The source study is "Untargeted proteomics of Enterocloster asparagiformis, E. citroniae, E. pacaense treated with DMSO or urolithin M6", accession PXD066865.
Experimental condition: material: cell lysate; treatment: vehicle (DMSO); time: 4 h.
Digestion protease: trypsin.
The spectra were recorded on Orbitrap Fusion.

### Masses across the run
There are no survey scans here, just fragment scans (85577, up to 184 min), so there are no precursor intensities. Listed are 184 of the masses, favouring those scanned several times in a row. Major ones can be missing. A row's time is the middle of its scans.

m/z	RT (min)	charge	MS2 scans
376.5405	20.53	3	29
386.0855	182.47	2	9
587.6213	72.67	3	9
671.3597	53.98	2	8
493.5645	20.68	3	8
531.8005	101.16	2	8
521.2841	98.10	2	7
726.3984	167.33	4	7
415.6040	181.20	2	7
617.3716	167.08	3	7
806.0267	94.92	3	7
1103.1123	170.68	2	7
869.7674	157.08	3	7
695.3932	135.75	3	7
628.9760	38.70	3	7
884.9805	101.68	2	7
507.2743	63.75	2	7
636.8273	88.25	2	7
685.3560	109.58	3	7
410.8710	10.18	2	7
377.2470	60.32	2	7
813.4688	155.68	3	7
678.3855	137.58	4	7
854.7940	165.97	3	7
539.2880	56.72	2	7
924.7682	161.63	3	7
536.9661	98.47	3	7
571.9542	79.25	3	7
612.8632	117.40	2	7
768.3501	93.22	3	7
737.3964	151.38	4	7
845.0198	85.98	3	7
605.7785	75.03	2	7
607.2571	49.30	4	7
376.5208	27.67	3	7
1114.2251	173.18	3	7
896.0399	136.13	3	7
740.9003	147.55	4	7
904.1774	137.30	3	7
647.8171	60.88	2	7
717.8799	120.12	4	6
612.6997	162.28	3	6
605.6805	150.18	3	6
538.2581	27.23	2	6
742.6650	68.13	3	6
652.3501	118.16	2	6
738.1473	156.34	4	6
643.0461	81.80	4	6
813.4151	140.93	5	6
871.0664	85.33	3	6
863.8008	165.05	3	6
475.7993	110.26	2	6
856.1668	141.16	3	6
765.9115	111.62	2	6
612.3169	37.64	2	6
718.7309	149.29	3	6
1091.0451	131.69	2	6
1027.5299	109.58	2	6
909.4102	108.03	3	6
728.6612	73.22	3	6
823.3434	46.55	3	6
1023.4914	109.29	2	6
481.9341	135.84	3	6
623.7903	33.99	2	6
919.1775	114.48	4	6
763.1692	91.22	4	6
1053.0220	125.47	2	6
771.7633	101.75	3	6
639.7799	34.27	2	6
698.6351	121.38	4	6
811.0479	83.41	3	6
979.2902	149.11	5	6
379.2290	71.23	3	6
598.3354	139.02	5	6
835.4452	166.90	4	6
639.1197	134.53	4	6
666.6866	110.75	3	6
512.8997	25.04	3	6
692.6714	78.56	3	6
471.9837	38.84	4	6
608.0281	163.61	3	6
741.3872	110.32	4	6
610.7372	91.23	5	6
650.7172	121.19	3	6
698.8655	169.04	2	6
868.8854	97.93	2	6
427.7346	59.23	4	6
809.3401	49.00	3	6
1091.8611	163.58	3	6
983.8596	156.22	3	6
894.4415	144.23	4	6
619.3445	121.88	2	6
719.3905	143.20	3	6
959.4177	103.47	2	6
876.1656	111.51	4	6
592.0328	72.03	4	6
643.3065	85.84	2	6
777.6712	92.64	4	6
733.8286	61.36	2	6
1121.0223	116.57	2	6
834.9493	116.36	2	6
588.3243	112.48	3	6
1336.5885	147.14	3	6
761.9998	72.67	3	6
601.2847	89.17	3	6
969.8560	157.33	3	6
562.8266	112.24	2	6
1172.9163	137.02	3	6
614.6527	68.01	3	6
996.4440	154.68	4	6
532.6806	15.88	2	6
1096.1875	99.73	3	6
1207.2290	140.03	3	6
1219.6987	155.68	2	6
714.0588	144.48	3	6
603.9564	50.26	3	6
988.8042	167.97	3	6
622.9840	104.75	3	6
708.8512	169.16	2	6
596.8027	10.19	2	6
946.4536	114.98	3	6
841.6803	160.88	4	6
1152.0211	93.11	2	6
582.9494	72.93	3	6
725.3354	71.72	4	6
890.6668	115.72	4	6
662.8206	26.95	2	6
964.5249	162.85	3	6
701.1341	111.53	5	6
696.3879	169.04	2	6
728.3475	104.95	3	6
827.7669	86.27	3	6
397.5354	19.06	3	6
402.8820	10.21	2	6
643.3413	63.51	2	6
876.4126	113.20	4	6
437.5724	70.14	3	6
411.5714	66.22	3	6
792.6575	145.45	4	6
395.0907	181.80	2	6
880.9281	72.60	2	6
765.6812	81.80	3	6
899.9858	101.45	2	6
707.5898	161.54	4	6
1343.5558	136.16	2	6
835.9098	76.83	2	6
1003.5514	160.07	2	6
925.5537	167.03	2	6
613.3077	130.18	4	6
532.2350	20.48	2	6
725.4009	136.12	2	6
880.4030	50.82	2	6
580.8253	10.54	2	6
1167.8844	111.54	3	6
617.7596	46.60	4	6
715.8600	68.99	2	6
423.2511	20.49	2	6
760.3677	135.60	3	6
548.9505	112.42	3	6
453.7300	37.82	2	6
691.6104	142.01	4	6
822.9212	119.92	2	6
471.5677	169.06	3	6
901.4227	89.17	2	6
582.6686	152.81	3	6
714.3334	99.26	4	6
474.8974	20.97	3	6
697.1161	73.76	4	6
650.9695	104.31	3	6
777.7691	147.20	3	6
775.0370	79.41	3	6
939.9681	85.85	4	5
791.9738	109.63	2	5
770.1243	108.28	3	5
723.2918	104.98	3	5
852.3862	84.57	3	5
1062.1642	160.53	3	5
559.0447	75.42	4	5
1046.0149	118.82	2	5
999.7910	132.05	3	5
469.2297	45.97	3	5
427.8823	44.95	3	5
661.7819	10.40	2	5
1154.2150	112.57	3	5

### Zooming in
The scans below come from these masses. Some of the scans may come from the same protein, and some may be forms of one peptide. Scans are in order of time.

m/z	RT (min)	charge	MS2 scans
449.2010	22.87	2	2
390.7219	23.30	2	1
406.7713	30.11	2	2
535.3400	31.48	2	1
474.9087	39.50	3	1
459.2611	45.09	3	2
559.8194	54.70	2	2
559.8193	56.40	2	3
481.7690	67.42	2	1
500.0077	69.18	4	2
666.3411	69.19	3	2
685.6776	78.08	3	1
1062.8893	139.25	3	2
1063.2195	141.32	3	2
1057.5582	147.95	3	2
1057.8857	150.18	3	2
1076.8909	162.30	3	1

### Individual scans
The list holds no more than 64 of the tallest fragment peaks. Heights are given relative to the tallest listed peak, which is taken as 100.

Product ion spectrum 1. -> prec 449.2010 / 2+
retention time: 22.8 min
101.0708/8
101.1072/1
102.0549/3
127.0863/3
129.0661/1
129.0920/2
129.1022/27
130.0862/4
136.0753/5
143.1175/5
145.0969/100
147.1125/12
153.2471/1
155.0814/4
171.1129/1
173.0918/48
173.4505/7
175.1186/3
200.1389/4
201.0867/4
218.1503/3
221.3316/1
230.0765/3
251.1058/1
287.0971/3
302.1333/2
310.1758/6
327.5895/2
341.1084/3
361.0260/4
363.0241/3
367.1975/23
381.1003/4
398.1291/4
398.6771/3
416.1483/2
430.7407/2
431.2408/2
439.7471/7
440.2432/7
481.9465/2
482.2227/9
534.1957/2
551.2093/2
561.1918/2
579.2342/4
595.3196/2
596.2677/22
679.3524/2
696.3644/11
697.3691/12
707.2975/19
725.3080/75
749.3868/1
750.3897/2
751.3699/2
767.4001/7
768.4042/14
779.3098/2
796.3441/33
Labelled peaks: 147.1125 is y1+ +K | 310.1758 is y2+ +Y | 367.1975 is y3+ +G | 482.2227 is y4+ +D | 596.2677 is y5+ +N | 725.3080 is y6+ +E | 796.3441 is y7+ +A | 398.6771 is y7++ | 173.0918 is b2+ +TA | 302.1333 is b3+ +E | 129.1022 is y1-H2O+ | 130.0862 is y1-NH3+ | 579.2342 is y5-NH3+ | 707.2975 is y6-H2O+ | 155.0814 is b2-H2O+ | 145.0969 is a2+ | 201.0867 is AE internal | 230.0765 is ND internal | 287.0971 is NDG internal | 101.1072 is immonium K | 102.0549 is immonium E | 136.0753 is immonium Y
Peptide call: TAENDGYK (99%)

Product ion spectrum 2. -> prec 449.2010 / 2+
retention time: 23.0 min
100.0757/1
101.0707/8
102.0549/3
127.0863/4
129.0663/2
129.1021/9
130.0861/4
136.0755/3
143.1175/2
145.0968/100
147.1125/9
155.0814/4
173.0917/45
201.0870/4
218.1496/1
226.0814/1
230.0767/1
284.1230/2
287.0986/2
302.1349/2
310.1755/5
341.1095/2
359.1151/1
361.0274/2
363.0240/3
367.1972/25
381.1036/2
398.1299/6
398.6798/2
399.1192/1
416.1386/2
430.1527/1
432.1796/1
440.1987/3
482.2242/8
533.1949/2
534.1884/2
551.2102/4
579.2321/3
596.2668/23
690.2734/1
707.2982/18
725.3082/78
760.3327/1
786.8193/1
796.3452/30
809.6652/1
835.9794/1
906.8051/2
The same precursor as scan 1 and at about the same time. Recurring here: scan 1's y1+, y2+, y3+, y4+, y5+, y6+, y7+ and y7++.
Labelled peaks: 147.1125 is y1+ +K | 310.1755 is y2+ +Y | 367.1972 is y3+ +G | 482.2242 is y4+ +D | 596.2668 is y5+ +N | 725.3082 is y6+ +E | 796.3452 is y7+ +A | 398.6798 is y7++ | 173.0917 is b2+ +TA | 302.1349 is b3+ +E | 129.1021 is y1-H2O+ | 130.0861 is y1-NH3+ | 707.2982 is y6-H2O+ | 155.0814 is b2-H2O+ | 284.1230 is b3-H2O+ | 145.0968 is a2+ | 440.1987 is prec-H2O++ | 201.0870 is AE internal | 230.0767 is ND internal | 287.0986 is NDG internal | 416.1386 is ENDG internal | 430.1527 is AEND internal | 102.0549 is immonium E | 136.0755 is immonium Y
Peptide call: TAENDGYK (99%)

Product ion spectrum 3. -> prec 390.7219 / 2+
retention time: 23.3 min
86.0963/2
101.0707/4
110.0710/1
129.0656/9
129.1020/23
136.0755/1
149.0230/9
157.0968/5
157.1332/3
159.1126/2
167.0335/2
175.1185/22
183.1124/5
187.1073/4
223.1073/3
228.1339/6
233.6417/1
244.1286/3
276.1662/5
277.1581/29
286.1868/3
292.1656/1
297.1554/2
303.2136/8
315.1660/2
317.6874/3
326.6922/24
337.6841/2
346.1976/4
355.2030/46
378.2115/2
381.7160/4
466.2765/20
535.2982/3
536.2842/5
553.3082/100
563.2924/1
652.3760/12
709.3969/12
Labelled peaks: 175.1185 is y1+ +R | 303.2136 is y2+ +K | 466.2765 is y3+ +Y | 553.3082 is y4+ +S | 277.1581 is y4++ | 652.3760 is y5+ +V | 326.6922 is y5++ | 709.3969 is y6+ +G | 355.2030 is y6++ | 129.0656 is b2+ +AG | 228.1339 is b3+ +V | 315.1660 is b4+ +S | 286.1868 is y2-NH3+ | 535.2982 is y4-H2O+ | 536.2842 is y4-NH3+ | 317.6874 is y5-H2O++ | 346.1976 is y6-H2O++ | 297.1554 is b4-H2O+ | 101.0707 is a2+ | 381.7160 is prec-H2O++ | 129.1020 is GV-CO internal | 157.0968 is GV internal | 159.1126 is VS-CO internal | 187.1073 is VS internal | 244.1286 is GVS internal | 292.1656 is YK internal | 136.0755 is immonium Y
Peptide call: AGVSYKR (99%)

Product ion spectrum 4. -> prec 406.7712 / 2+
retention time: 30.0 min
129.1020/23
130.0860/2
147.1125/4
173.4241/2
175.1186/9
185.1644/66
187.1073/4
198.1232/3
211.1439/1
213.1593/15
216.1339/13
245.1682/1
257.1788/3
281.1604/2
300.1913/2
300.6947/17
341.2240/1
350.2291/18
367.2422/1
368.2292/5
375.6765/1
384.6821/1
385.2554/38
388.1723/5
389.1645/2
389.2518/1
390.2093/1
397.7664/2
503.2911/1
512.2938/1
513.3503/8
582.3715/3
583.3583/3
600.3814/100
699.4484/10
Labelled peaks: 175.1186 is y1+ +R | 385.2554 is y3+ +PL | 513.3503 is y4+ +K | 257.1788 is y4++ | 600.3814 is y5+ +S | 300.6947 is y5++ | 699.4484 is y6+ +V | 350.2291 is y6++ | 213.1593 is b2+ +LV | 300.1913 is b3+ +S | 367.2422 is y3-H2O+ | 368.2292 is y3-NH3+ | 582.3715 is y5-H2O+ | 583.3583 is y5-NH3+ | 341.2240 is y6-H2O++ | 185.1644 is a2+ | 397.7664 is prec-H2O++ | 187.1073 is VS internal | 198.1232 is SK-H2O internal | 211.1439 is PL internal | 216.1339 is SK internal
Peptide call: LVSKPLR (99%)

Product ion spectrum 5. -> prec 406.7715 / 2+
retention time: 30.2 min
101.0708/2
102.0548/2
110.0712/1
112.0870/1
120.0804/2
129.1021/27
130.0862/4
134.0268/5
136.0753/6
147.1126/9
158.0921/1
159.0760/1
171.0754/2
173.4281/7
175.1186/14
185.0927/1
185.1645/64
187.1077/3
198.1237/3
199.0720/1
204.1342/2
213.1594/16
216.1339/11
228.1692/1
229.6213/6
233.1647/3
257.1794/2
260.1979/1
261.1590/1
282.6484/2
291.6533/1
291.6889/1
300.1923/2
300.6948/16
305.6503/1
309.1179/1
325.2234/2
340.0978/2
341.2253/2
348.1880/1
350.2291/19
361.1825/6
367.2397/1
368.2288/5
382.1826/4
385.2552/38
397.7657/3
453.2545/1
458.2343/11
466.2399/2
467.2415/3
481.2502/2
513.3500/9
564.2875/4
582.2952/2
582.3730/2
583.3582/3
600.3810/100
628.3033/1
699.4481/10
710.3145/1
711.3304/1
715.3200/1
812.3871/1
Same precursor as scan 4 and at about the same time. Shared peaks include that scan's y1+, y3+, y4+, y4++, y5+, y5++, y6+ and y6++.
Labelled peaks: 175.1186 is y1+ +R | 385.2552 is y3+ +PL | 513.3500 is y4+ +K | 257.1794 is y4++ | 600.3810 is y5+ +S | 300.6948 is y5++ | 699.4481 is y6+ +V | 350.2291 is y6++ | 213.1594 is b2+ +LV | 300.1923 is b3+ +S | 158.0921 is y1-NH3+ | 368.2288 is y3-NH3+ | 582.3730 is y5-H2O+ | 583.3582 is y5-NH3+ | 291.6889 is y5-H2O++ | 341.2253 is y6-H2O++ | 185.1645 is a2+ | 397.7657 is prec-H2O++ | 187.1077 is VS internal | 198.1237 is SK-H2O internal | 216.1339 is SK internal | 112.0870 is immonium R-NH3
Peptide call: LVSKPLR (95%)

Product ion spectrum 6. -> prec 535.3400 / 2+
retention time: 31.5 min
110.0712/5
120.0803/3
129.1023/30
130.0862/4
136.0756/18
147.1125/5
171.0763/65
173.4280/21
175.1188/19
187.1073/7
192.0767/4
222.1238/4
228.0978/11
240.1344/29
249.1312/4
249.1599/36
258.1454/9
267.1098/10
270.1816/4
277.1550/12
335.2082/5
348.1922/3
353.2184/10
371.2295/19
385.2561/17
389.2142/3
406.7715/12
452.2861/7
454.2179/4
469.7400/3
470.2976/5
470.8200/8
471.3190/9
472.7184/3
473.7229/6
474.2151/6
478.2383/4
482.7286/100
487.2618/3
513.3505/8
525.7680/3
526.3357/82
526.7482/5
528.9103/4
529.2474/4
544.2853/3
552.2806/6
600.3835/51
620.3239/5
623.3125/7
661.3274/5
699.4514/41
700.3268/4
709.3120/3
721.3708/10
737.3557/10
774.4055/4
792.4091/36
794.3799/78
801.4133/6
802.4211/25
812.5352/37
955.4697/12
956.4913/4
Against scan 5, the neutral mass is about 257.14 Da heavier. Recurring here: scan 5's y1+, y3+, y4+, y5+ and y6+. Moved by the same mass: that scan's b2+ to 470.2976 (b4+ here).
Labelled peaks: 175.1188 is y1+ +R | 385.2561 is y3+ +PL | 513.3505 is y4+ +K | 600.3835 is y5+ +S | 699.4514 is y6+ +V | 812.5352 is y7+ +L | 406.7715 is y7++ | 470.8200 is y8++ +K | 258.1454 is b2+ +EK | 371.2295 is b3+ +L | 470.2976 is b4+ +V | 240.1344 is b2-H2O+ | 353.2184 is b3-H2O+ | 452.2861 is b4-H2O+ | 526.3357 is prec-H2O++ | 471.3190 is y8++ isotope
Peptide call: EKLVSKPLR (99%)

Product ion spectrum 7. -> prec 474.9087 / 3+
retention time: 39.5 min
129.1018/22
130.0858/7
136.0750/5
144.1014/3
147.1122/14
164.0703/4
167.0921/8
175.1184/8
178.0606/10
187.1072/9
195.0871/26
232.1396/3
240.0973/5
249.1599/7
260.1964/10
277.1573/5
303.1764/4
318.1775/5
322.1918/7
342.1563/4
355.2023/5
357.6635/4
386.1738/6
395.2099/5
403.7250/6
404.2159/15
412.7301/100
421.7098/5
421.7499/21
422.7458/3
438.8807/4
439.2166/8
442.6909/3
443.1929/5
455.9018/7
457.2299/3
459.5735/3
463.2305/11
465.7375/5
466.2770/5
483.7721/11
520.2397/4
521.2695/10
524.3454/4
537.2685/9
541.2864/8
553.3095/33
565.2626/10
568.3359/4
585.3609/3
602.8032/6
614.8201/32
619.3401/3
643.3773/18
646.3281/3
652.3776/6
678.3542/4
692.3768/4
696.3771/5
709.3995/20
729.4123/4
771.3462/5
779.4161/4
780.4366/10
Relative to scan 3, the neutral mass is about 642.28 Da heavier. Shared peaks include that scan's y1+, y3+, y4+, y4++, y5+, y6+ and y6++. Moved by the same mass: that scan's b2+ to 771.3462 (b7+ here).
Labelled peaks: 175.1184 is y1+ +R | 466.2770 is y3+ +YK | 553.3095 is y4+ +S | 277.1573 is y4++ | 652.3776 is y5+ +V | 709.3995 is y6+ +G | 355.2023 is y6++ | 780.4366 is y7+ +A | 483.7721 is y8++ +K(+58.01) | 541.2864 is y9++ +D | 614.8201 is y10++ +F | 455.9018 is y11+++ +H | 195.0871 is b2+ +GH | 342.1563 is b3+ +F | 357.6635 is b6++ +DK(+58.01)A | 771.3462 is b7+ +G | 386.1738 is b7++ | 318.1775 is y5-NH3++ | 692.3768 is y6-NH3+ | 167.0921 is a2+ | 520.2397 is FDK(+58.01)A internal | 136.0750 is immonium Y
Peptide call: GHFDK(+58.01)AGVSYKR (75%)

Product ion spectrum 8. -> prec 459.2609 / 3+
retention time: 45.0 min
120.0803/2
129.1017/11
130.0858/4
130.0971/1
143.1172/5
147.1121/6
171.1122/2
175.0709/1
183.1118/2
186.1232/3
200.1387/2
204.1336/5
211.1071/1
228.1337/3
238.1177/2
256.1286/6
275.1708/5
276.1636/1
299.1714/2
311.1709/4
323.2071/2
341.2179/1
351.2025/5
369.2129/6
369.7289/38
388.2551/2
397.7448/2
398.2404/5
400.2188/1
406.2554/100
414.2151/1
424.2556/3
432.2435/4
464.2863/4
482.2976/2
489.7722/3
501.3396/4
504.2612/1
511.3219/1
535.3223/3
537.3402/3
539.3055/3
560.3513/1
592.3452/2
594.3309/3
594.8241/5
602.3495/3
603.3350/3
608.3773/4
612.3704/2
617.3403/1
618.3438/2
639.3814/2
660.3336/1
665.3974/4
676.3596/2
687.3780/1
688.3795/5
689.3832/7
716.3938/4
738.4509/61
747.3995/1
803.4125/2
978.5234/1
Labelled peaks: 147.1121 is y1+ +K | 560.3513 is y4+ +KRE | 489.7722 is y8++ | 539.3055 is y9++ +V | 603.3350 is y10++ +Q | 171.1122 is b2+ +AV | 299.1714 is b3+ +Q | 398.2404 is b4+ +V | 129.1017 is y1-H2O+ | 130.0858 is y1-NH3+ | 594.3309 is y10-H2O++ | 594.8241 is y10-NH3++ | 143.1172 is a2+ | 120.0803 is immonium F
Peptide call: AVQVGFVDKREK (90%)

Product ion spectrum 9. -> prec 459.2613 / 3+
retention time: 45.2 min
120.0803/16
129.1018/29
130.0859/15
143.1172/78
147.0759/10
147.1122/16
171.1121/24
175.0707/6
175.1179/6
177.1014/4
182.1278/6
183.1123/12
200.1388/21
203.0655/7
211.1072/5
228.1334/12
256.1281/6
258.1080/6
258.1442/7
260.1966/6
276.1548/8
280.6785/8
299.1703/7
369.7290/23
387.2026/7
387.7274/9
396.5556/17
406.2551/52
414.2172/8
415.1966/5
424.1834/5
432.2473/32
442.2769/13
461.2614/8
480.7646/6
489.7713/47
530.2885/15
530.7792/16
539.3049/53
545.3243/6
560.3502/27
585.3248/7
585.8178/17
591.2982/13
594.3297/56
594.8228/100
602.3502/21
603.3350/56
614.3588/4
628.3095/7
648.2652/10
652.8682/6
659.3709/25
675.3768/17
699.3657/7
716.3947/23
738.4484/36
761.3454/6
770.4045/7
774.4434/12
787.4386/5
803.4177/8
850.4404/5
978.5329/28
Same precursor as scan 8 and at about the same time. Recurring here: that scan's b2+, b3+, y1+, y4+, y8++, y9++ and y10++.
Labelled peaks: 147.1122 is y1+ +K | 276.1548 is y2+ +E | 560.3502 is y4+ +KR | 280.6785 is y4++ | 675.3768 is y5+ +D | 774.4434 is y6+ +V | 387.7274 is y6++ | 461.2614 is y7++ +F | 978.5329 is y8+ +G | 489.7713 is y8++ | 539.3049 is y9++ +V | 603.3350 is y10++ +Q | 652.8682 is y11++ +V | 171.1121 is b2+ +AV | 299.1703 is b3+ +Q | 129.1018 is y1-H2O+ | 130.0859 is y1-NH3+ | 258.1442 is y2-H2O+ | 480.7646 is y8-H2O++ | 594.3297 is y10-H2O++ | 594.8228 is y10-NH3++ | 143.1172 is a2+ | 200.1388 is VQ-CO internal | 228.1334 is VQ internal | 120.0803 is immonium F
Peptide call: AVQVGFVDKREK (99%)

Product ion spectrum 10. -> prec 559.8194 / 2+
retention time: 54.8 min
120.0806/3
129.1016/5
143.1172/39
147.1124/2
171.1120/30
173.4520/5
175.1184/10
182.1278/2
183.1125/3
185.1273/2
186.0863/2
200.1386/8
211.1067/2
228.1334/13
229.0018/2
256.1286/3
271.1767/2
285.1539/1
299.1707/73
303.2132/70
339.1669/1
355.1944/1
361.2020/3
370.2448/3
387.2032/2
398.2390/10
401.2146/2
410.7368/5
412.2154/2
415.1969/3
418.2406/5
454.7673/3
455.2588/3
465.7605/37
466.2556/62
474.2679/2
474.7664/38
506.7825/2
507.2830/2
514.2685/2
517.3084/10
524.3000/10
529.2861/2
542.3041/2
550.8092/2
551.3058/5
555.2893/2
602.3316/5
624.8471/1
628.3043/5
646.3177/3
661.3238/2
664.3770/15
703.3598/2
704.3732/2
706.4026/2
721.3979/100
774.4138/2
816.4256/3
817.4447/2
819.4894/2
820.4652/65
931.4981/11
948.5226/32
Against scan 8, this peptide measures about 257.14 Da lighter. Recurring here: scan 8's b2+, b3+ and b4+. Shifted by that mass, divided by the ion's charge: scan 8's y4+ to 303.2132 (y2+ here), y8++ to 361.2020 (y6++ here), y9++ to 410.7368 (y7++ here), y10++ to 474.7664 (y8++ here).
Labelled peaks: 175.1184 is y1+ +R | 303.2132 is y2+ +K | 418.2406 is y3+ +D | 517.3084 is y4+ +V | 664.3770 is y5+ +F | 721.3979 is y6+ +G | 361.2020 is y6++ | 820.4652 is y7+ +V | 410.7368 is y7++ | 948.5226 is y8+ +Q | 474.7664 is y8++ | 524.3000 is y9++ +V | 171.1120 is b2+ +AV | 299.1707 is b3+ +Q | 398.2390 is b4+ +V | 455.2588 is b5+ +G | 602.3316 is b6+ +F | 816.4256 is b8+ +VD | 401.2146 is y3-NH3+ | 704.3732 is y6-NH3+ | 931.4981 is y8-NH3+ | 465.7605 is y8-H2O++ | 466.2556 is y8-NH3++ | 143.1172 is a2+ | 271.1767 is a3+ | 370.2448 is a4+ | 550.8092 is prec-H2O++ | 551.3058 is prec-NH3++ | 200.1386 is VQ-CO internal | 228.1334 is VQ internal | 285.1539 is QVG internal | 120.0806 is immonium F
Peptide call: AVQVGFVDKR (99%)

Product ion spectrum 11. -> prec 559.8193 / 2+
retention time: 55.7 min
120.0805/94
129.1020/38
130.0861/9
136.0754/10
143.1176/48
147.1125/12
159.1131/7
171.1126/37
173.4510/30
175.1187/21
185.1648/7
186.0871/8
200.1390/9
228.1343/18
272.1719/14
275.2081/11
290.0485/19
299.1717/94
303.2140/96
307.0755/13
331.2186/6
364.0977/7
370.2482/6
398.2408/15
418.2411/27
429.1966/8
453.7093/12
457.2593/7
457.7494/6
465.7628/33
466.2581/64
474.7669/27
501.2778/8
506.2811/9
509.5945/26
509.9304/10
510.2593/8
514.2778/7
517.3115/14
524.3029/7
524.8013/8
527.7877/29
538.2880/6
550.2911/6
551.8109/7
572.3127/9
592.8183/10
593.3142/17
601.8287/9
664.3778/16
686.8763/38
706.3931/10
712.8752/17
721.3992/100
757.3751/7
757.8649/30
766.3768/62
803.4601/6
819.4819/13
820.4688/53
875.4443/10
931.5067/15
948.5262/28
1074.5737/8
The same precursor as scan 10. Recurring here: scan 10's y3+, y4+, y5+, y6+, y7+, y8+, y8++ and y9++.
Labelled peaks: 175.1187 is y1+ +R | 303.2140 is y2+ +K | 418.2411 is y3+ +D | 517.3115 is y4+ +V | 664.3778 is y5+ +F | 721.3992 is y6+ +G | 820.4688 is y7+ +V | 948.5262 is y8+ +Q | 474.7669 is y8++ | 524.3029 is y9++ +V | 171.1126 is b2+ +AV | 299.1717 is b3+ +Q | 398.2408 is b4+ +V | 931.5067 is y8-NH3+ | 465.7628 is y8-H2O++ | 466.2581 is y8-NH3++ | 143.1176 is a2+ | 370.2482 is a4+ | 200.1390 is VQ-CO internal | 228.1343 is VQ internal | 120.0805 is immonium F | 524.8013 is y9++ isotope
Peptide call: AVQVGFVDKR (99%)

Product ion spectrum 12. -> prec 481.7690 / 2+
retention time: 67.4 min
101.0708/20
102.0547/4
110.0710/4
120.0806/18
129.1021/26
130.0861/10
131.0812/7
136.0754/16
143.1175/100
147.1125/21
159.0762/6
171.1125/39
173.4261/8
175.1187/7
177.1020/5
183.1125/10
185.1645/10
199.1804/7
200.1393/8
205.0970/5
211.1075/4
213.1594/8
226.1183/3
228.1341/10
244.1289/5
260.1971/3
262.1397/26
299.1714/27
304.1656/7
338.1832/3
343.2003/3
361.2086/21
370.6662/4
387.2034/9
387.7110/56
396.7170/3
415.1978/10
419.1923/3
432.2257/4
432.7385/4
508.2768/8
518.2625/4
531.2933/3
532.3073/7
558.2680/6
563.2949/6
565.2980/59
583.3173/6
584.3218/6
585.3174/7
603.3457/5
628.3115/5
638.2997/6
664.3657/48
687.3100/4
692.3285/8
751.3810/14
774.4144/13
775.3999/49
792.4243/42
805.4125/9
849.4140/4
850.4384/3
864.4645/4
Relative to scan 11, this peptide measures about 156.10 Da lighter. The peaks in common include scan 11's b2+ and b3+. Moved by the same mass: scan 11's y2+ to 147.1125 (y1+ here), y3+ to 262.1397 (y2+ here), y4+ to 361.2086 (y3+ here), y5+ to 508.2768 (y4+ here), y6+ to 565.2980 (y5+ here).
Labelled peaks: 147.1125 is y1+ +K | 262.1397 is y2+ +D | 361.2086 is y3+ +V | 508.2768 is y4+ +F | 565.2980 is y5+ +G | 664.3657 is y6+ +V | 792.4243 is y7+ +Q | 396.7170 is y7++ | 171.1125 is b2+ +AV | 299.1714 is b3+ +Q | 129.1021 is y1-H2O+ | 130.0861 is y1-NH3+ | 244.1289 is y2-H2O+ | 343.2003 is y3-H2O+ | 774.4144 is y7-H2O+ | 775.3999 is y7-NH3+ | 387.7110 is y7-H2O++ | 584.3218 is b6-H2O+ | 143.1175 is a2+ | 177.1020 is GF-CO internal | 200.1393 is VQ-CO internal | 205.0970 is GF internal | 228.1341 is VQ internal | 304.1656 is VGF internal | 419.1923 is GFVD internal | 432.2257 is QVGF internal | 101.0708 is immonium Q | 120.0806 is immonium F
Peptide call: AVQVGFVDK (99%)

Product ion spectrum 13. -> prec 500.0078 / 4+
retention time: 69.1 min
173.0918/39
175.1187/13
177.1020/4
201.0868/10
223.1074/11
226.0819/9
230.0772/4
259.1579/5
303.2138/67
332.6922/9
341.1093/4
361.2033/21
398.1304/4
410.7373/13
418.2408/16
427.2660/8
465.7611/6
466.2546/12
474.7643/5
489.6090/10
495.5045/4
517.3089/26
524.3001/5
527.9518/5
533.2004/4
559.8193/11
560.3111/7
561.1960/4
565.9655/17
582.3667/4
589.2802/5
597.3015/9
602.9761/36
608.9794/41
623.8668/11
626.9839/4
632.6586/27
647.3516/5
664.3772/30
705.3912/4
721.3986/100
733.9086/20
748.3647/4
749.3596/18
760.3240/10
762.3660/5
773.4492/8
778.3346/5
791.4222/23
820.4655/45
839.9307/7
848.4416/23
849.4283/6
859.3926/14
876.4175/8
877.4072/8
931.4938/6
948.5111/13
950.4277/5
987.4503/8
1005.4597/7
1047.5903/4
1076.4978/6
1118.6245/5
Relative to scan 10, this peptide measures about 878.38 Da heavier. The peaks in common include that scan's y4+, y5+, y6+, y6++, y7+, y7++, y8++ and y9++.
Labelled peaks: 175.1187 is y1+ +R | 303.2138 is y2+ +K | 418.2408 is y3+ +D | 517.3089 is y4+ +V | 259.1579 is y4++ | 664.3772 is y5+ +F | 332.6922 is y5++ | 721.3986 is y6+ +G | 361.2033 is y6++ | 820.4655 is y7+ +V | 410.7373 is y7++ | 474.7643 is y8++ +Q | 1047.5903 is y9+ +V | 524.3001 is y9++ | 1118.6245 is y10+ +A | 559.8193 is y10++ | 623.8668 is y11++ +K | 705.3912 is y12++ +Y | 733.9086 is y13++ +G | 489.6090 is y13+++ | 791.4222 is y14++ +D | 527.9518 is y14+++ | 848.4416 is y15++ +N | 565.9655 is y15+++ | 608.9794 is y16+++ +E | 632.6586 is y17+++ +A | 173.0918 is b2+ +TA | 950.4277 is b9+ | 589.2802 is b11++ +VQ | 647.3516 is y5-NH3+ | 931.4938 is y8-NH3+ | 465.7611 is y8-H2O++ | 466.2546 is y8-NH3++ | 839.9307 is y15-NH3++ | 495.5045 is prec-H2O++++ | 201.0868 is AE internal | 230.0772 is ND internal | 427.2660 is KAVQ internal
Peptide call: TAENDGYKAVQVGFVDKR (99%)

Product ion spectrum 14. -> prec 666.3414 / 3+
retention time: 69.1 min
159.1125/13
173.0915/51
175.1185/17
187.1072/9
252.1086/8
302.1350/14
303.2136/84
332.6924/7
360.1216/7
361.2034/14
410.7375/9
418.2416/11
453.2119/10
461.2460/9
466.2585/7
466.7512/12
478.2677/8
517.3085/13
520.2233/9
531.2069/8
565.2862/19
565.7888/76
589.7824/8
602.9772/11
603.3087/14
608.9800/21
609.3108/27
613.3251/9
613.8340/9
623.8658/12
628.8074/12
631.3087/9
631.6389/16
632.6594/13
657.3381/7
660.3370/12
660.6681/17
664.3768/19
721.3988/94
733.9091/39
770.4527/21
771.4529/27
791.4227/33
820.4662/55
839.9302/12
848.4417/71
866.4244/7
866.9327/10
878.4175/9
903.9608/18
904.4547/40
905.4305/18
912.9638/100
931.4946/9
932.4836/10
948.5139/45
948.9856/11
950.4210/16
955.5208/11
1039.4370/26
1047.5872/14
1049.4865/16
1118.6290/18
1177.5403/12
Same neutral mass as scan 13, at another charge and at about the same time. Recurring here: that scan's y9+, y10+, y11++, y13++, y14++, y15++, y16+++ and y17+++.
Labelled peaks: 175.1185 is y1+ +R | 303.2136 is y2+ +K | 418.2416 is y3+ +D | 517.3085 is y4+ +V | 664.3768 is y5+ +F | 332.6924 is y5++ | 721.3988 is y6+ +G | 361.2034 is y6++ | 820.4662 is y7+ +V | 410.7375 is y7++ | 1047.5872 is y9+ +VQ | 1118.6290 is y10+ +A | 623.8658 is y11++ +K | 733.9091 is y13++ +GY | 791.4227 is y14++ +D | 848.4417 is y15++ +N | 912.9638 is y16++ +E | 608.9800 is y16+++ | 632.6594 is y17+++ +A | 173.0915 is b2+ +TA | 302.1350 is b3+ +E | 531.2069 is b5+ +ND | 950.4210 is b9+ | 1049.4865 is b10+ +V | 1177.5403 is b11+ +Q | 931.4946 is y8-NH3+ | 839.9302 is y15-NH3++ | 903.9608 is y16-H2O++ | 904.4547 is y16-NH3++ | 660.3370 is prec-H2O+++ | 660.6681 is prec-NH3+++ | 609.3108 is y16+++ isotope
Peptide call: TAENDGYKAVQVGFVDKR (99%)

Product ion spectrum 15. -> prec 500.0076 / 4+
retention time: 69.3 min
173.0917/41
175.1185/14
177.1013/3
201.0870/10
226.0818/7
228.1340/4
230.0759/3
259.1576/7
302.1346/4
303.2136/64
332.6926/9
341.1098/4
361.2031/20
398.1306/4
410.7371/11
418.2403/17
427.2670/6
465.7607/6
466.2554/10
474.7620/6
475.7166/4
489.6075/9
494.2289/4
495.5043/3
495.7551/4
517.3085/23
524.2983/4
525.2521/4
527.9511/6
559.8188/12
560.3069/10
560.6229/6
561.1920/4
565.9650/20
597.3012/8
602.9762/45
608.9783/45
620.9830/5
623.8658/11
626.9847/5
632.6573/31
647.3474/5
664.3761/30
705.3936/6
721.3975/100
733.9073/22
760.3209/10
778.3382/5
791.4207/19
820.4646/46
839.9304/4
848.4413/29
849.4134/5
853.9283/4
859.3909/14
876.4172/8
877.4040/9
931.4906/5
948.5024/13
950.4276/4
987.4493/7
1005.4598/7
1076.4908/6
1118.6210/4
Same precursor as scan 13 and at about the same time. Shared peaks include scan 13's y13++, y13+++, y14++, y14+++, y15++, y15+++, y16+++ and y17+++.
Labelled peaks: 175.1185 is y1+ +R | 303.2136 is y2+ +K | 418.2403 is y3+ +D | 517.3085 is y4+ +V | 259.1576 is y4++ | 664.3761 is y5+ +F | 332.6926 is y5++ | 721.3975 is y6+ +G | 361.2031 is y6++ | 820.4646 is y7+ +V | 410.7371 is y7++ | 474.7620 is y8++ +Q | 524.2983 is y9++ +V | 1118.6210 is y10+ +A | 559.8188 is y10++ | 623.8658 is y11++ +K | 705.3936 is y12++ +Y | 733.9073 is y13++ +G | 489.6075 is y13+++ | 791.4207 is y14++ +D | 527.9511 is y14+++ | 848.4413 is y15++ +N | 565.9650 is y15+++ | 608.9783 is y16+++ +E | 632.6573 is y17+++ +A | 173.0917 is b2+ +TA | 302.1346 is b3+ +E | 950.4276 is b9+ | 475.7166 is b9++ | 525.2521 is b10++ +V | 647.3474 is y5-NH3+ | 931.4906 is y8-NH3+ | 465.7607 is y8-H2O++ | 466.2554 is y8-NH3++ | 839.9304 is y15-NH3++ | 495.5043 is prec-H2O++++ | 495.7551 is prec-NH3++++ | 201.0870 is AE internal | 228.1340 is VQ internal | 230.0759 is ND internal | 427.2670 is KAVQ internal
Peptide call: TAENDGYKAVQVGFVDKR (99%)

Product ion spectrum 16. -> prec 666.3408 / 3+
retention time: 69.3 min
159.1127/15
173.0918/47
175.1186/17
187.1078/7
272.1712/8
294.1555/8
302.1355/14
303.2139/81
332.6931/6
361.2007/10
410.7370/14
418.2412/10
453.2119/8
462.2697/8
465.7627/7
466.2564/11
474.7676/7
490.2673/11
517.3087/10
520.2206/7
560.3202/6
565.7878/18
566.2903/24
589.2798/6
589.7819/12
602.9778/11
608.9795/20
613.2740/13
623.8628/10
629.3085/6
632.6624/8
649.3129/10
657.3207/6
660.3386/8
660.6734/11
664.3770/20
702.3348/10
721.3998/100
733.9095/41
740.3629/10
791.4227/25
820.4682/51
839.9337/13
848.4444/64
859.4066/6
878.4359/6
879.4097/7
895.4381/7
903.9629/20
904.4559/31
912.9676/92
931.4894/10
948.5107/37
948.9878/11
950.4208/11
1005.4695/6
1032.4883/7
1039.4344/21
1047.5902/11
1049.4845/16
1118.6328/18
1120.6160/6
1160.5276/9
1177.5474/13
Same neutral mass as scan 15, at another charge and at about the same time. Shared peaks include that scan's y8++, y10+, y11++, y13++, y14++, y15++, y16+++ and y17+++.
Labelled peaks: 175.1186 is y1+ +R | 303.2139 is y2+ +K | 418.2412 is y3+ +D | 517.3087 is y4+ +V | 664.3770 is y5+ +F | 332.6931 is y5++ | 721.3998 is y6+ +G | 361.2007 is y6++ | 820.4682 is y7+ +V | 410.7370 is y7++ | 474.7676 is y8++ +Q | 1047.5902 is y9+ +V | 1118.6328 is y10+ +A | 623.8628 is y11++ +K | 733.9095 is y13++ +GY | 791.4227 is y14++ +D | 848.4444 is y15++ +N | 912.9676 is y16++ +E | 608.9795 is y16+++ | 632.6624 is y17+++ +A | 173.0918 is b2+ +TA | 302.1355 is b3+ +E | 950.4208 is b9+ | 1049.4845 is b10+ +V | 1177.5474 is b11+ +Q | 589.2798 is b11++ | 465.7627 is y8-H2O++ | 466.2564 is y8-NH3++ | 839.9337 is y15-NH3++ | 903.9629 is y16-H2O++ | 904.4559 is y16-NH3++ | 1160.5276 is b11-NH3+ | 660.3386 is prec-H2O+++ | 462.2697 is YKAV internal | 490.2673 is FVDK internal | 660.6734 is prec-H2O+++ isotope
Peptide call: TAENDGYKAVQVGFVDKR (99%)

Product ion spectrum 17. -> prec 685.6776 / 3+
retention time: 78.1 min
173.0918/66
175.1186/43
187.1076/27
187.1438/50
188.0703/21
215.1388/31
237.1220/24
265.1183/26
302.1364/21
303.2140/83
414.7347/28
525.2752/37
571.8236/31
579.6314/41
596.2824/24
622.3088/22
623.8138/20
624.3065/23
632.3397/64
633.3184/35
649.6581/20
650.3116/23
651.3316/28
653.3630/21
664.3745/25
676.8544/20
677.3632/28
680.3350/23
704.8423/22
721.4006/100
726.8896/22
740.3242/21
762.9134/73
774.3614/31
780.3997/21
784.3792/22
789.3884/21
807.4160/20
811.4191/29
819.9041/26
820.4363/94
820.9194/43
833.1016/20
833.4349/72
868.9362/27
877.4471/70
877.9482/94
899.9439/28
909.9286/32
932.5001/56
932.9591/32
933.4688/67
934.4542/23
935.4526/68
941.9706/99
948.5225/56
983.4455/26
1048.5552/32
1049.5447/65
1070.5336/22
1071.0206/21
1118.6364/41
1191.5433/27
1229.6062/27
Against scan 14, the neutral mass is about 58.01 Da heavier. Shared peaks include that scan's b2+, b3+, y1+, y2+, y5+, y6+ and y10+. Shifted by that mass, divided by the ion's charge: scan 14's y13++ to 762.9134, y14++ to 820.4363, y15++ to 877.4471, y16++ to 941.9706.
Labelled peaks: 175.1186 is y1+ +R | 303.2140 is y2+ +K | 664.3745 is y5+ +FVD | 721.4006 is y6+ +G | 948.5225 is y8+ +QV | 1118.6364 is y10+ +AV | 762.9134 is y13++ +GYK(+58.01) | 820.4363 is y14++ +D | 877.4471 is y15++ +N | 941.9706 is y16++ +E | 173.0918 is b2+ +TA | 302.1364 is b3+ +E | 811.4191 is y14-H2O++ | 868.9362 is y15-NH3++ | 932.9591 is y16-H2O++ | 933.4688 is y16-NH3++ | 877.9482 is y15++ isotope
Peptide call: TAENDGYK(+58.01)AVQVGFVDKR (70%)

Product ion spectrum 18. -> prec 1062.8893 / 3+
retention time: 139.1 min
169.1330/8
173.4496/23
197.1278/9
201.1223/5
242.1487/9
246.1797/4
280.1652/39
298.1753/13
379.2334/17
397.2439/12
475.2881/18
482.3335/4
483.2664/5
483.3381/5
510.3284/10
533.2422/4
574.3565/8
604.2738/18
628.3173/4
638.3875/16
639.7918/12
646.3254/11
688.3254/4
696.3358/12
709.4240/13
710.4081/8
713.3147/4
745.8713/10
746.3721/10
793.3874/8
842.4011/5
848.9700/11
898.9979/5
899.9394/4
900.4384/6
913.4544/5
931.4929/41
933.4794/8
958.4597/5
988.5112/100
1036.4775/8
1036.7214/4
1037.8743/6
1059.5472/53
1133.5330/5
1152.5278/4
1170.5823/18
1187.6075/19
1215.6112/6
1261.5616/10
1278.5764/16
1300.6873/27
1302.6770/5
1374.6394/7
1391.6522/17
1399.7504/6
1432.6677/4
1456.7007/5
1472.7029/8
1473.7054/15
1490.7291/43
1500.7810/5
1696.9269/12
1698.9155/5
Labelled peaks: 246.1797 is y2+ +VK | 475.2881 is y4+ +TQ | 574.3565 is y5+ +V | 931.4929 is y8+ +PC[+58.0055]V | 988.5112 is y9+ +G | 1059.5472 is y10+ +A | 1187.6075 is y11+ +Q | 1300.6873 is y12+ +L | 1399.7504 is y13+ +V | 1500.7810 is y14+ +T | 1696.9269 is y16+ +PV | 848.9700 is y16++ | 533.2422 is b5+ | 646.3254 is b6+ +I | 793.3874 is b7+ +F | 1036.4775 is b9+ +NE | 1278.5764 is b12+ +NGA | 1391.6522 is b13+ +L | 1490.7291 is b14+ +V | 1170.5823 is y11-NH3+ | 628.3173 is b6-H2O+ | 1261.5616 is b12-NH3+ | 1374.6394 is b13-NH3+ | 1472.7029 is b14-H2O+ | 1473.7054 is b14-NH3+ | 169.1330 is VP-CO internal | 197.1278 is VP internal | 201.1223 is VT internal | 242.1487 is QI internal | 280.1652 is PVT-H2O internal | 298.1753 is PVT internal | 397.2439 is VPVT internal | 510.3284 is PVTVL internal | 638.3875 is PVTVLQ internal
Peptide call: VGM[+15.9949]TQIFNENGALVPVTVLQAGPC[+58.0055]VVTQVK (90%)

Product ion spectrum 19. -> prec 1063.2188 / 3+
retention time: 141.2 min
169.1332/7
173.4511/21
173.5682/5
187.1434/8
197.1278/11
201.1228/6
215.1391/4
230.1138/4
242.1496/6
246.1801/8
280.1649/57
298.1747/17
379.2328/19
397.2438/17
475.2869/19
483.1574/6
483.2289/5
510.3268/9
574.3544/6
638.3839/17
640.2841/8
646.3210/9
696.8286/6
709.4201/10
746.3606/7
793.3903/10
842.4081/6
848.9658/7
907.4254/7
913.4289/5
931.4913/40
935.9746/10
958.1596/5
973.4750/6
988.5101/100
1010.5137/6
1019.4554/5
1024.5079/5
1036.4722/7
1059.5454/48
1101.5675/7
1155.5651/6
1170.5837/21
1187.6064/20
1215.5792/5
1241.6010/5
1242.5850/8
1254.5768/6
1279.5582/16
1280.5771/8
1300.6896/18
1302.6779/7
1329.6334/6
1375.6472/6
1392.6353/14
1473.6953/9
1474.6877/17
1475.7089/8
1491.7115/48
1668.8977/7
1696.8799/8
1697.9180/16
Compared with scan 18, the neutral mass is about 0.99 Da heavier. Recurring here: scan 18's y4+, y5+, y8+, y9+, y10+, y11+, y12+ and y16++. Moved by the same mass: scan 18's b12+ to 1279.5582, b13+ to 1392.6353, b14+ to 1491.7115.
Labelled peaks: 246.1801 is y2+ +VK | 475.2869 is y4+ +TQ | 574.3544 is y5+ +V | 931.4913 is y8+ +PC[+58.0055]V | 988.5101 is y9+ +G | 1059.5454 is y10+ +A | 1187.6064 is y11+ +Q | 1300.6896 is y12+ +L | 848.9658 is y16++ | 646.3210 is b6+ | 793.3903 is b7+ +F | 907.4254 is b8+ +N | 1036.4722 is b9+ +E | 1279.5582 is b12+ +N[+0.9840]GA | 1392.6353 is b13+ +L | 1491.7115 is b14+ +V | 1170.5837 is y11-NH3+ | 1019.4554 is b9-NH3+ | 1473.6953 is b14-H2O+ | 1474.6877 is b14-NH3+ | 169.1332 is VP-CO internal | 197.1278 is VP internal | 201.1228 is VT internal | 230.1138 is TQ internal | 242.1496 is QI internal | 280.1649 is PVT-H2O internal | 298.1747 is PVT internal | 397.2438 is VPVT internal | 510.3268 is PVTVL internal | 638.3839 is PVTVLQ internal
Peptide call: VGM[+15.9949]TQIFNEN[+0.9840]GALVPVTVLQAGPC[+58.0055]VVTQVK (85%)

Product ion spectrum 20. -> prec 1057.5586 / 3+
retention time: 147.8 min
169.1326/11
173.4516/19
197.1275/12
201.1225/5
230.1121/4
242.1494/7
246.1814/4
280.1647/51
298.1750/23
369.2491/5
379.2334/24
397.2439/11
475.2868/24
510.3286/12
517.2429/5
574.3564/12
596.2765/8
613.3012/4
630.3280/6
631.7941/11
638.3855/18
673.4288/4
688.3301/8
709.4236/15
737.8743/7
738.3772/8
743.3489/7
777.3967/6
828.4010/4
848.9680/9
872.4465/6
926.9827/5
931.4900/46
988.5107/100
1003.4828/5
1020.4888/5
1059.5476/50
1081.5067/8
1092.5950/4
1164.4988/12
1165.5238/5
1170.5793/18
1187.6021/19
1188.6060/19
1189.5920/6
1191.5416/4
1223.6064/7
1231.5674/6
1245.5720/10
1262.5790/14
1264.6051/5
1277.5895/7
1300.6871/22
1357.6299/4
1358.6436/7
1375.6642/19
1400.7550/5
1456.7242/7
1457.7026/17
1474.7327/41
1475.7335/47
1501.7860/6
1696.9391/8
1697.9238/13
Against scan 18, the neutral mass is about 15.99 Da lighter. The peaks in common include scan 18's y5+, y8+, y9+, y10+, y11+, y12+, y16+ and y16++. Moved by the same mass: that scan's b5+ to 517.2429, b6+ to 630.3280, b7+ to 777.3967, b9+ to 1020.4888, b12+ to 1262.5790.
Labelled peaks: 246.1814 is y2+ +VK | 475.2868 is y4+ +TQ | 574.3564 is y5+ +V | 673.4288 is y6+ +V | 931.4900 is y8+ +PC[+58.0055] | 988.5107 is y9+ +G | 1059.5476 is y10+ +A | 1187.6021 is y11+ +Q | 1300.6871 is y12+ +L | 1696.9391 is y16+ | 848.9680 is y16++ | 517.2429 is b5+ | 630.3280 is b6+ +I | 777.3967 is b7+ +F | 1020.4888 is b9+ +NE | 1191.5416 is b11+ +NG | 1262.5790 is b12+ +A | 1375.6642 is b13+ +L | 1474.7327 is b14+ +V | 1170.5793 is y11-NH3+ | 613.3012 is b6-NH3+ | 1358.6436 is b13-NH3+ | 1456.7242 is b14-H2O+ | 1457.7026 is b14-NH3+ | 169.1326 is VP-CO internal | 197.1275 is VP internal | 201.1225 is VT internal | 230.1121 is TQ internal | 242.1494 is QI internal | 280.1647 is PVT-H2O internal | 298.1750 is PVT internal | 397.2439 is VPVT internal | 510.3286 is PVTVL internal | 638.3855 is PVTVLQ internal | 1188.6060 is y11+ isotope | 1475.7335 is b14+ isotope
Peptide call: VGMTQIFNENGALVPVTVLQAGPC[+58.0055]VVTQVK (90%)

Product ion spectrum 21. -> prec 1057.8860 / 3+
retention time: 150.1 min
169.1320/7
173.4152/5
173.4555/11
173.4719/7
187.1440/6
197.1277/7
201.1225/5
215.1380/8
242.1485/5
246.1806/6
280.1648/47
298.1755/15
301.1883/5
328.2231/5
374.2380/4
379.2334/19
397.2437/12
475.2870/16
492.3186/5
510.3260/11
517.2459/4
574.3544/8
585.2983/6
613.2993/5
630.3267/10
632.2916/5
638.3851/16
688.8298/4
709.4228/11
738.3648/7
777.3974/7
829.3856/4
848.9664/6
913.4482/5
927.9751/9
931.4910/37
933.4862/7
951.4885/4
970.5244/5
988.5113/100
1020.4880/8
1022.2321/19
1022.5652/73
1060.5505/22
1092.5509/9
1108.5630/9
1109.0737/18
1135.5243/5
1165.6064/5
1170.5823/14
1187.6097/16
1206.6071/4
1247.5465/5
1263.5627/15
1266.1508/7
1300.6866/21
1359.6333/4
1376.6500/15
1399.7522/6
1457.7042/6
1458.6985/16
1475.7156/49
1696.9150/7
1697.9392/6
Relative to scan 20, this peptide measures about 0.98 Da heavier. The peaks in common include scan 20's y4+, y5+, y8+, y9+, y11+, y12+, y16+ and y16++. Moved by the same mass: that scan's b12+ to 1263.5627, b13+ to 1376.6500, b14+ to 1475.7156.
Labelled peaks: 246.1806 is y2+ +VK | 374.2380 is y3+ +Q | 475.2870 is y4+ +T | 574.3544 is y5+ +V | 931.4910 is y8+ +PC[+58.0055]V | 988.5113 is y9+ +G | 1187.6097 is y11+ +QA | 1300.6866 is y12+ +L | 1399.7522 is y13+ +V | 1696.9150 is y16+ +PVT | 848.9664 is y16++ | 517.2459 is b5+ | 630.3267 is b6+ +I | 777.3974 is b7+ +F | 1020.4880 is b9+ +NE | 1263.5627 is b12+ +N[+0.9840]GA | 1376.6500 is b13+ +L | 1475.7156 is b14+ +V | 1170.5823 is y11-NH3+ | 585.2983 is y11-H2O++ | 613.2993 is b6-NH3+ | 1359.6333 is b13-NH3+ | 1457.7042 is b14-H2O+ | 1458.6985 is b14-NH3+ | 169.1320 is VP-CO internal | 197.1277 is VP internal | 201.1225 is VT internal | 242.1485 is QI internal | 280.1648 is PVT-H2O internal | 298.1755 is PVT internal | 397.2437 is VPVT internal | 510.3260 is PVTVL internal | 638.3851 is PVTVLQ internal
Peptide call: VGMTQIFNEN[+0.9840]GALVPVTVLQAGPC[+58.0055]VVTQVK (85%)

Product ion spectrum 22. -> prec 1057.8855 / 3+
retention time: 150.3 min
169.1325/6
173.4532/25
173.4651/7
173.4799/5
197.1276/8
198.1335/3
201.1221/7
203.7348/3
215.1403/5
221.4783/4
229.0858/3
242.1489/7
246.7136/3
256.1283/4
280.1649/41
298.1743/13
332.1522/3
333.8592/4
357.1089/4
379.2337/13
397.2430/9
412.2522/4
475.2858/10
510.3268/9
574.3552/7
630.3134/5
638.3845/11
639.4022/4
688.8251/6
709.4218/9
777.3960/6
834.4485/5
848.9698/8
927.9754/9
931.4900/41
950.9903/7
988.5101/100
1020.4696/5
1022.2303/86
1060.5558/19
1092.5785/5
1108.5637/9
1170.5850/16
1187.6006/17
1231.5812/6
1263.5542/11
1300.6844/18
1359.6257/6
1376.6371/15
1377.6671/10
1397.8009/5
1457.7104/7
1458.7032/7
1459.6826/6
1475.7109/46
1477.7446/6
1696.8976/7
Same precursor as scan 21 and at about the same time. The peaks in common include that scan's y4+, y5+, y8+, y9+, y11+, y12+, y16+ and y16++.
Labelled peaks: 475.2858 is y4+ | 574.3552 is y5+ +V | 834.4485 is y7+ +C[+58.0055]V | 931.4900 is y8+ +P | 988.5101 is y9+ +G | 1187.6006 is y11+ +QA | 1300.6844 is y12+ +L | 1696.8976 is y16+ | 848.9698 is y16++ | 777.3960 is b7+ | 1020.4696 is b9+ +NE | 1263.5542 is b12+ +N[+0.9840]GA | 1376.6371 is b13+ +L | 1475.7109 is b14+ +V | 1170.5850 is y11-NH3+ | 1359.6257 is b13-NH3+ | 1457.7104 is b14-H2O+ | 1458.7032 is b14-NH3+ | 169.1325 is VP-CO internal | 197.1276 is VP internal | 201.1221 is VT internal | 242.1489 is QI internal | 280.1649 is PVT-H2O internal | 298.1743 is PVT internal | 397.2430 is VPVT internal | 412.2522 is VLQA internal | 510.3268 is PVTVL internal | 638.3845 is PVTVLQ internal
Peptide call: VGMTQIFNEN[+0.9840]GALVPVTVLQAGPC[+58.0055]VVTQVK (85%)

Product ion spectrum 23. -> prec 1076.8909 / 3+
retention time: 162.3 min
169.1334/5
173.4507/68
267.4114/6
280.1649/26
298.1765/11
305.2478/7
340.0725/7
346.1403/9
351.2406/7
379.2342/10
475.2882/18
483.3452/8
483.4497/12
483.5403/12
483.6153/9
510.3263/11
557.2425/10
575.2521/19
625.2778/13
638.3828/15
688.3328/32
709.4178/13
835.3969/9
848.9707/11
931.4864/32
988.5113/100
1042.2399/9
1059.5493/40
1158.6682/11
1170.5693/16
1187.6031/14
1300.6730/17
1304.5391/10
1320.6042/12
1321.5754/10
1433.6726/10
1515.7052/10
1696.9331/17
Labelled peaks: 475.2882 is y4+ | 931.4864 is y8+ | 988.5113 is y9+ +G | 1059.5493 is y10+ +A | 1187.6031 is y11+ +Q | 1300.6730 is y12+ +L | 1696.9331 is y16+ | 848.9707 is y16++ | 346.1403 is b3+ +[+42.0106]-VGM[+15.9949] | 575.2521 is b5+ +TQ | 688.3328 is b6+ +I | 835.3969 is b7+ +F | 1320.6042 is b12+ | 1433.6726 is b13+ +L | 1170.5693 is y11-NH3+ | 557.2425 is b5-H2O+ | 1515.7052 is b14-NH3+ | 280.1649 is PVT-H2O internal | 298.1765 is PVT internal | 510.3263 is PVTVL internal | 638.3828 is PVTVLQ internal
Peptide call: [+42.0106]-VGM[+15.9949]TQIFNENGALVPVTVLQAGPC[+58.0055]VVTQVK (40%)

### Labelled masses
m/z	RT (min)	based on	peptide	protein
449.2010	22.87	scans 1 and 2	TAENDGYK	rplC
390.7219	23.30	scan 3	AGVSYKR	rplC
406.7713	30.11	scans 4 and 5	LVSKPLR	rplC
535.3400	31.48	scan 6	EKLVSKPLR	rplC
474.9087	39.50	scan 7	GHFDK(+58.01)AGVSYKR (uncertain)	rplC, if the peptide is right
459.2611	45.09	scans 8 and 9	AVQVGFVDKREK	rplC
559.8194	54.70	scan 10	AVQVGFVDKR	rplC
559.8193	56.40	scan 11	AVQVGFVDKR	rplC
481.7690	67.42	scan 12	AVQVGFVDK	rplC
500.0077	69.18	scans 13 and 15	TAENDGYKAVQVGFVDKR	rplC
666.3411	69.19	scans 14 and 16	TAENDGYKAVQVGFVDKR	rplC
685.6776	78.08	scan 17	TAENDGYK(+58.01)AVQVGFVDKR (uncertain)	rplC, if the peptide is right
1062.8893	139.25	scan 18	VGM[+15.9949]TQIFNENGALVPVTVLQAGPC[+58.0055]VVTQVK	rplC
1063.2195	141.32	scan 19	VGM[+15.9949]TQIFNEN[+0.9840]GALVPVTVLQAGPC[+58.0055]VVTQVK	rplC
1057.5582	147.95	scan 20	VGMTQIFNENGALVPVTVLQAGPC[+58.0055]VVTQVK	rplC
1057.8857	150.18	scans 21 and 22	VGMTQIFNEN[+0.9840]GALVPVTVLQAGPC[+58.0055]VVTQVK	rplC
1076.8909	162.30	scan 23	[+42.0106]-VGM[+15.9949]TQIFNENGALVPVTVLQAGPC[+58.0055]VVTQVK (only a guess)	rplC, if the peptide is right

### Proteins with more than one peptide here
- Scans 1, 2, 3, 4, 5, 6, 8, 9, 10, 11, 12, 13, 14, 15, 16, 18, 19, 20, 21 and 22: 9 peptides of Large ribosomal subunit protein uL3 (rplC, A0ABV1D9G7, Enterocloster hominis). These scans cover residues 10-66 and 72-78 of its 211 residues. Scans 7, 17 and 23 may belong here too.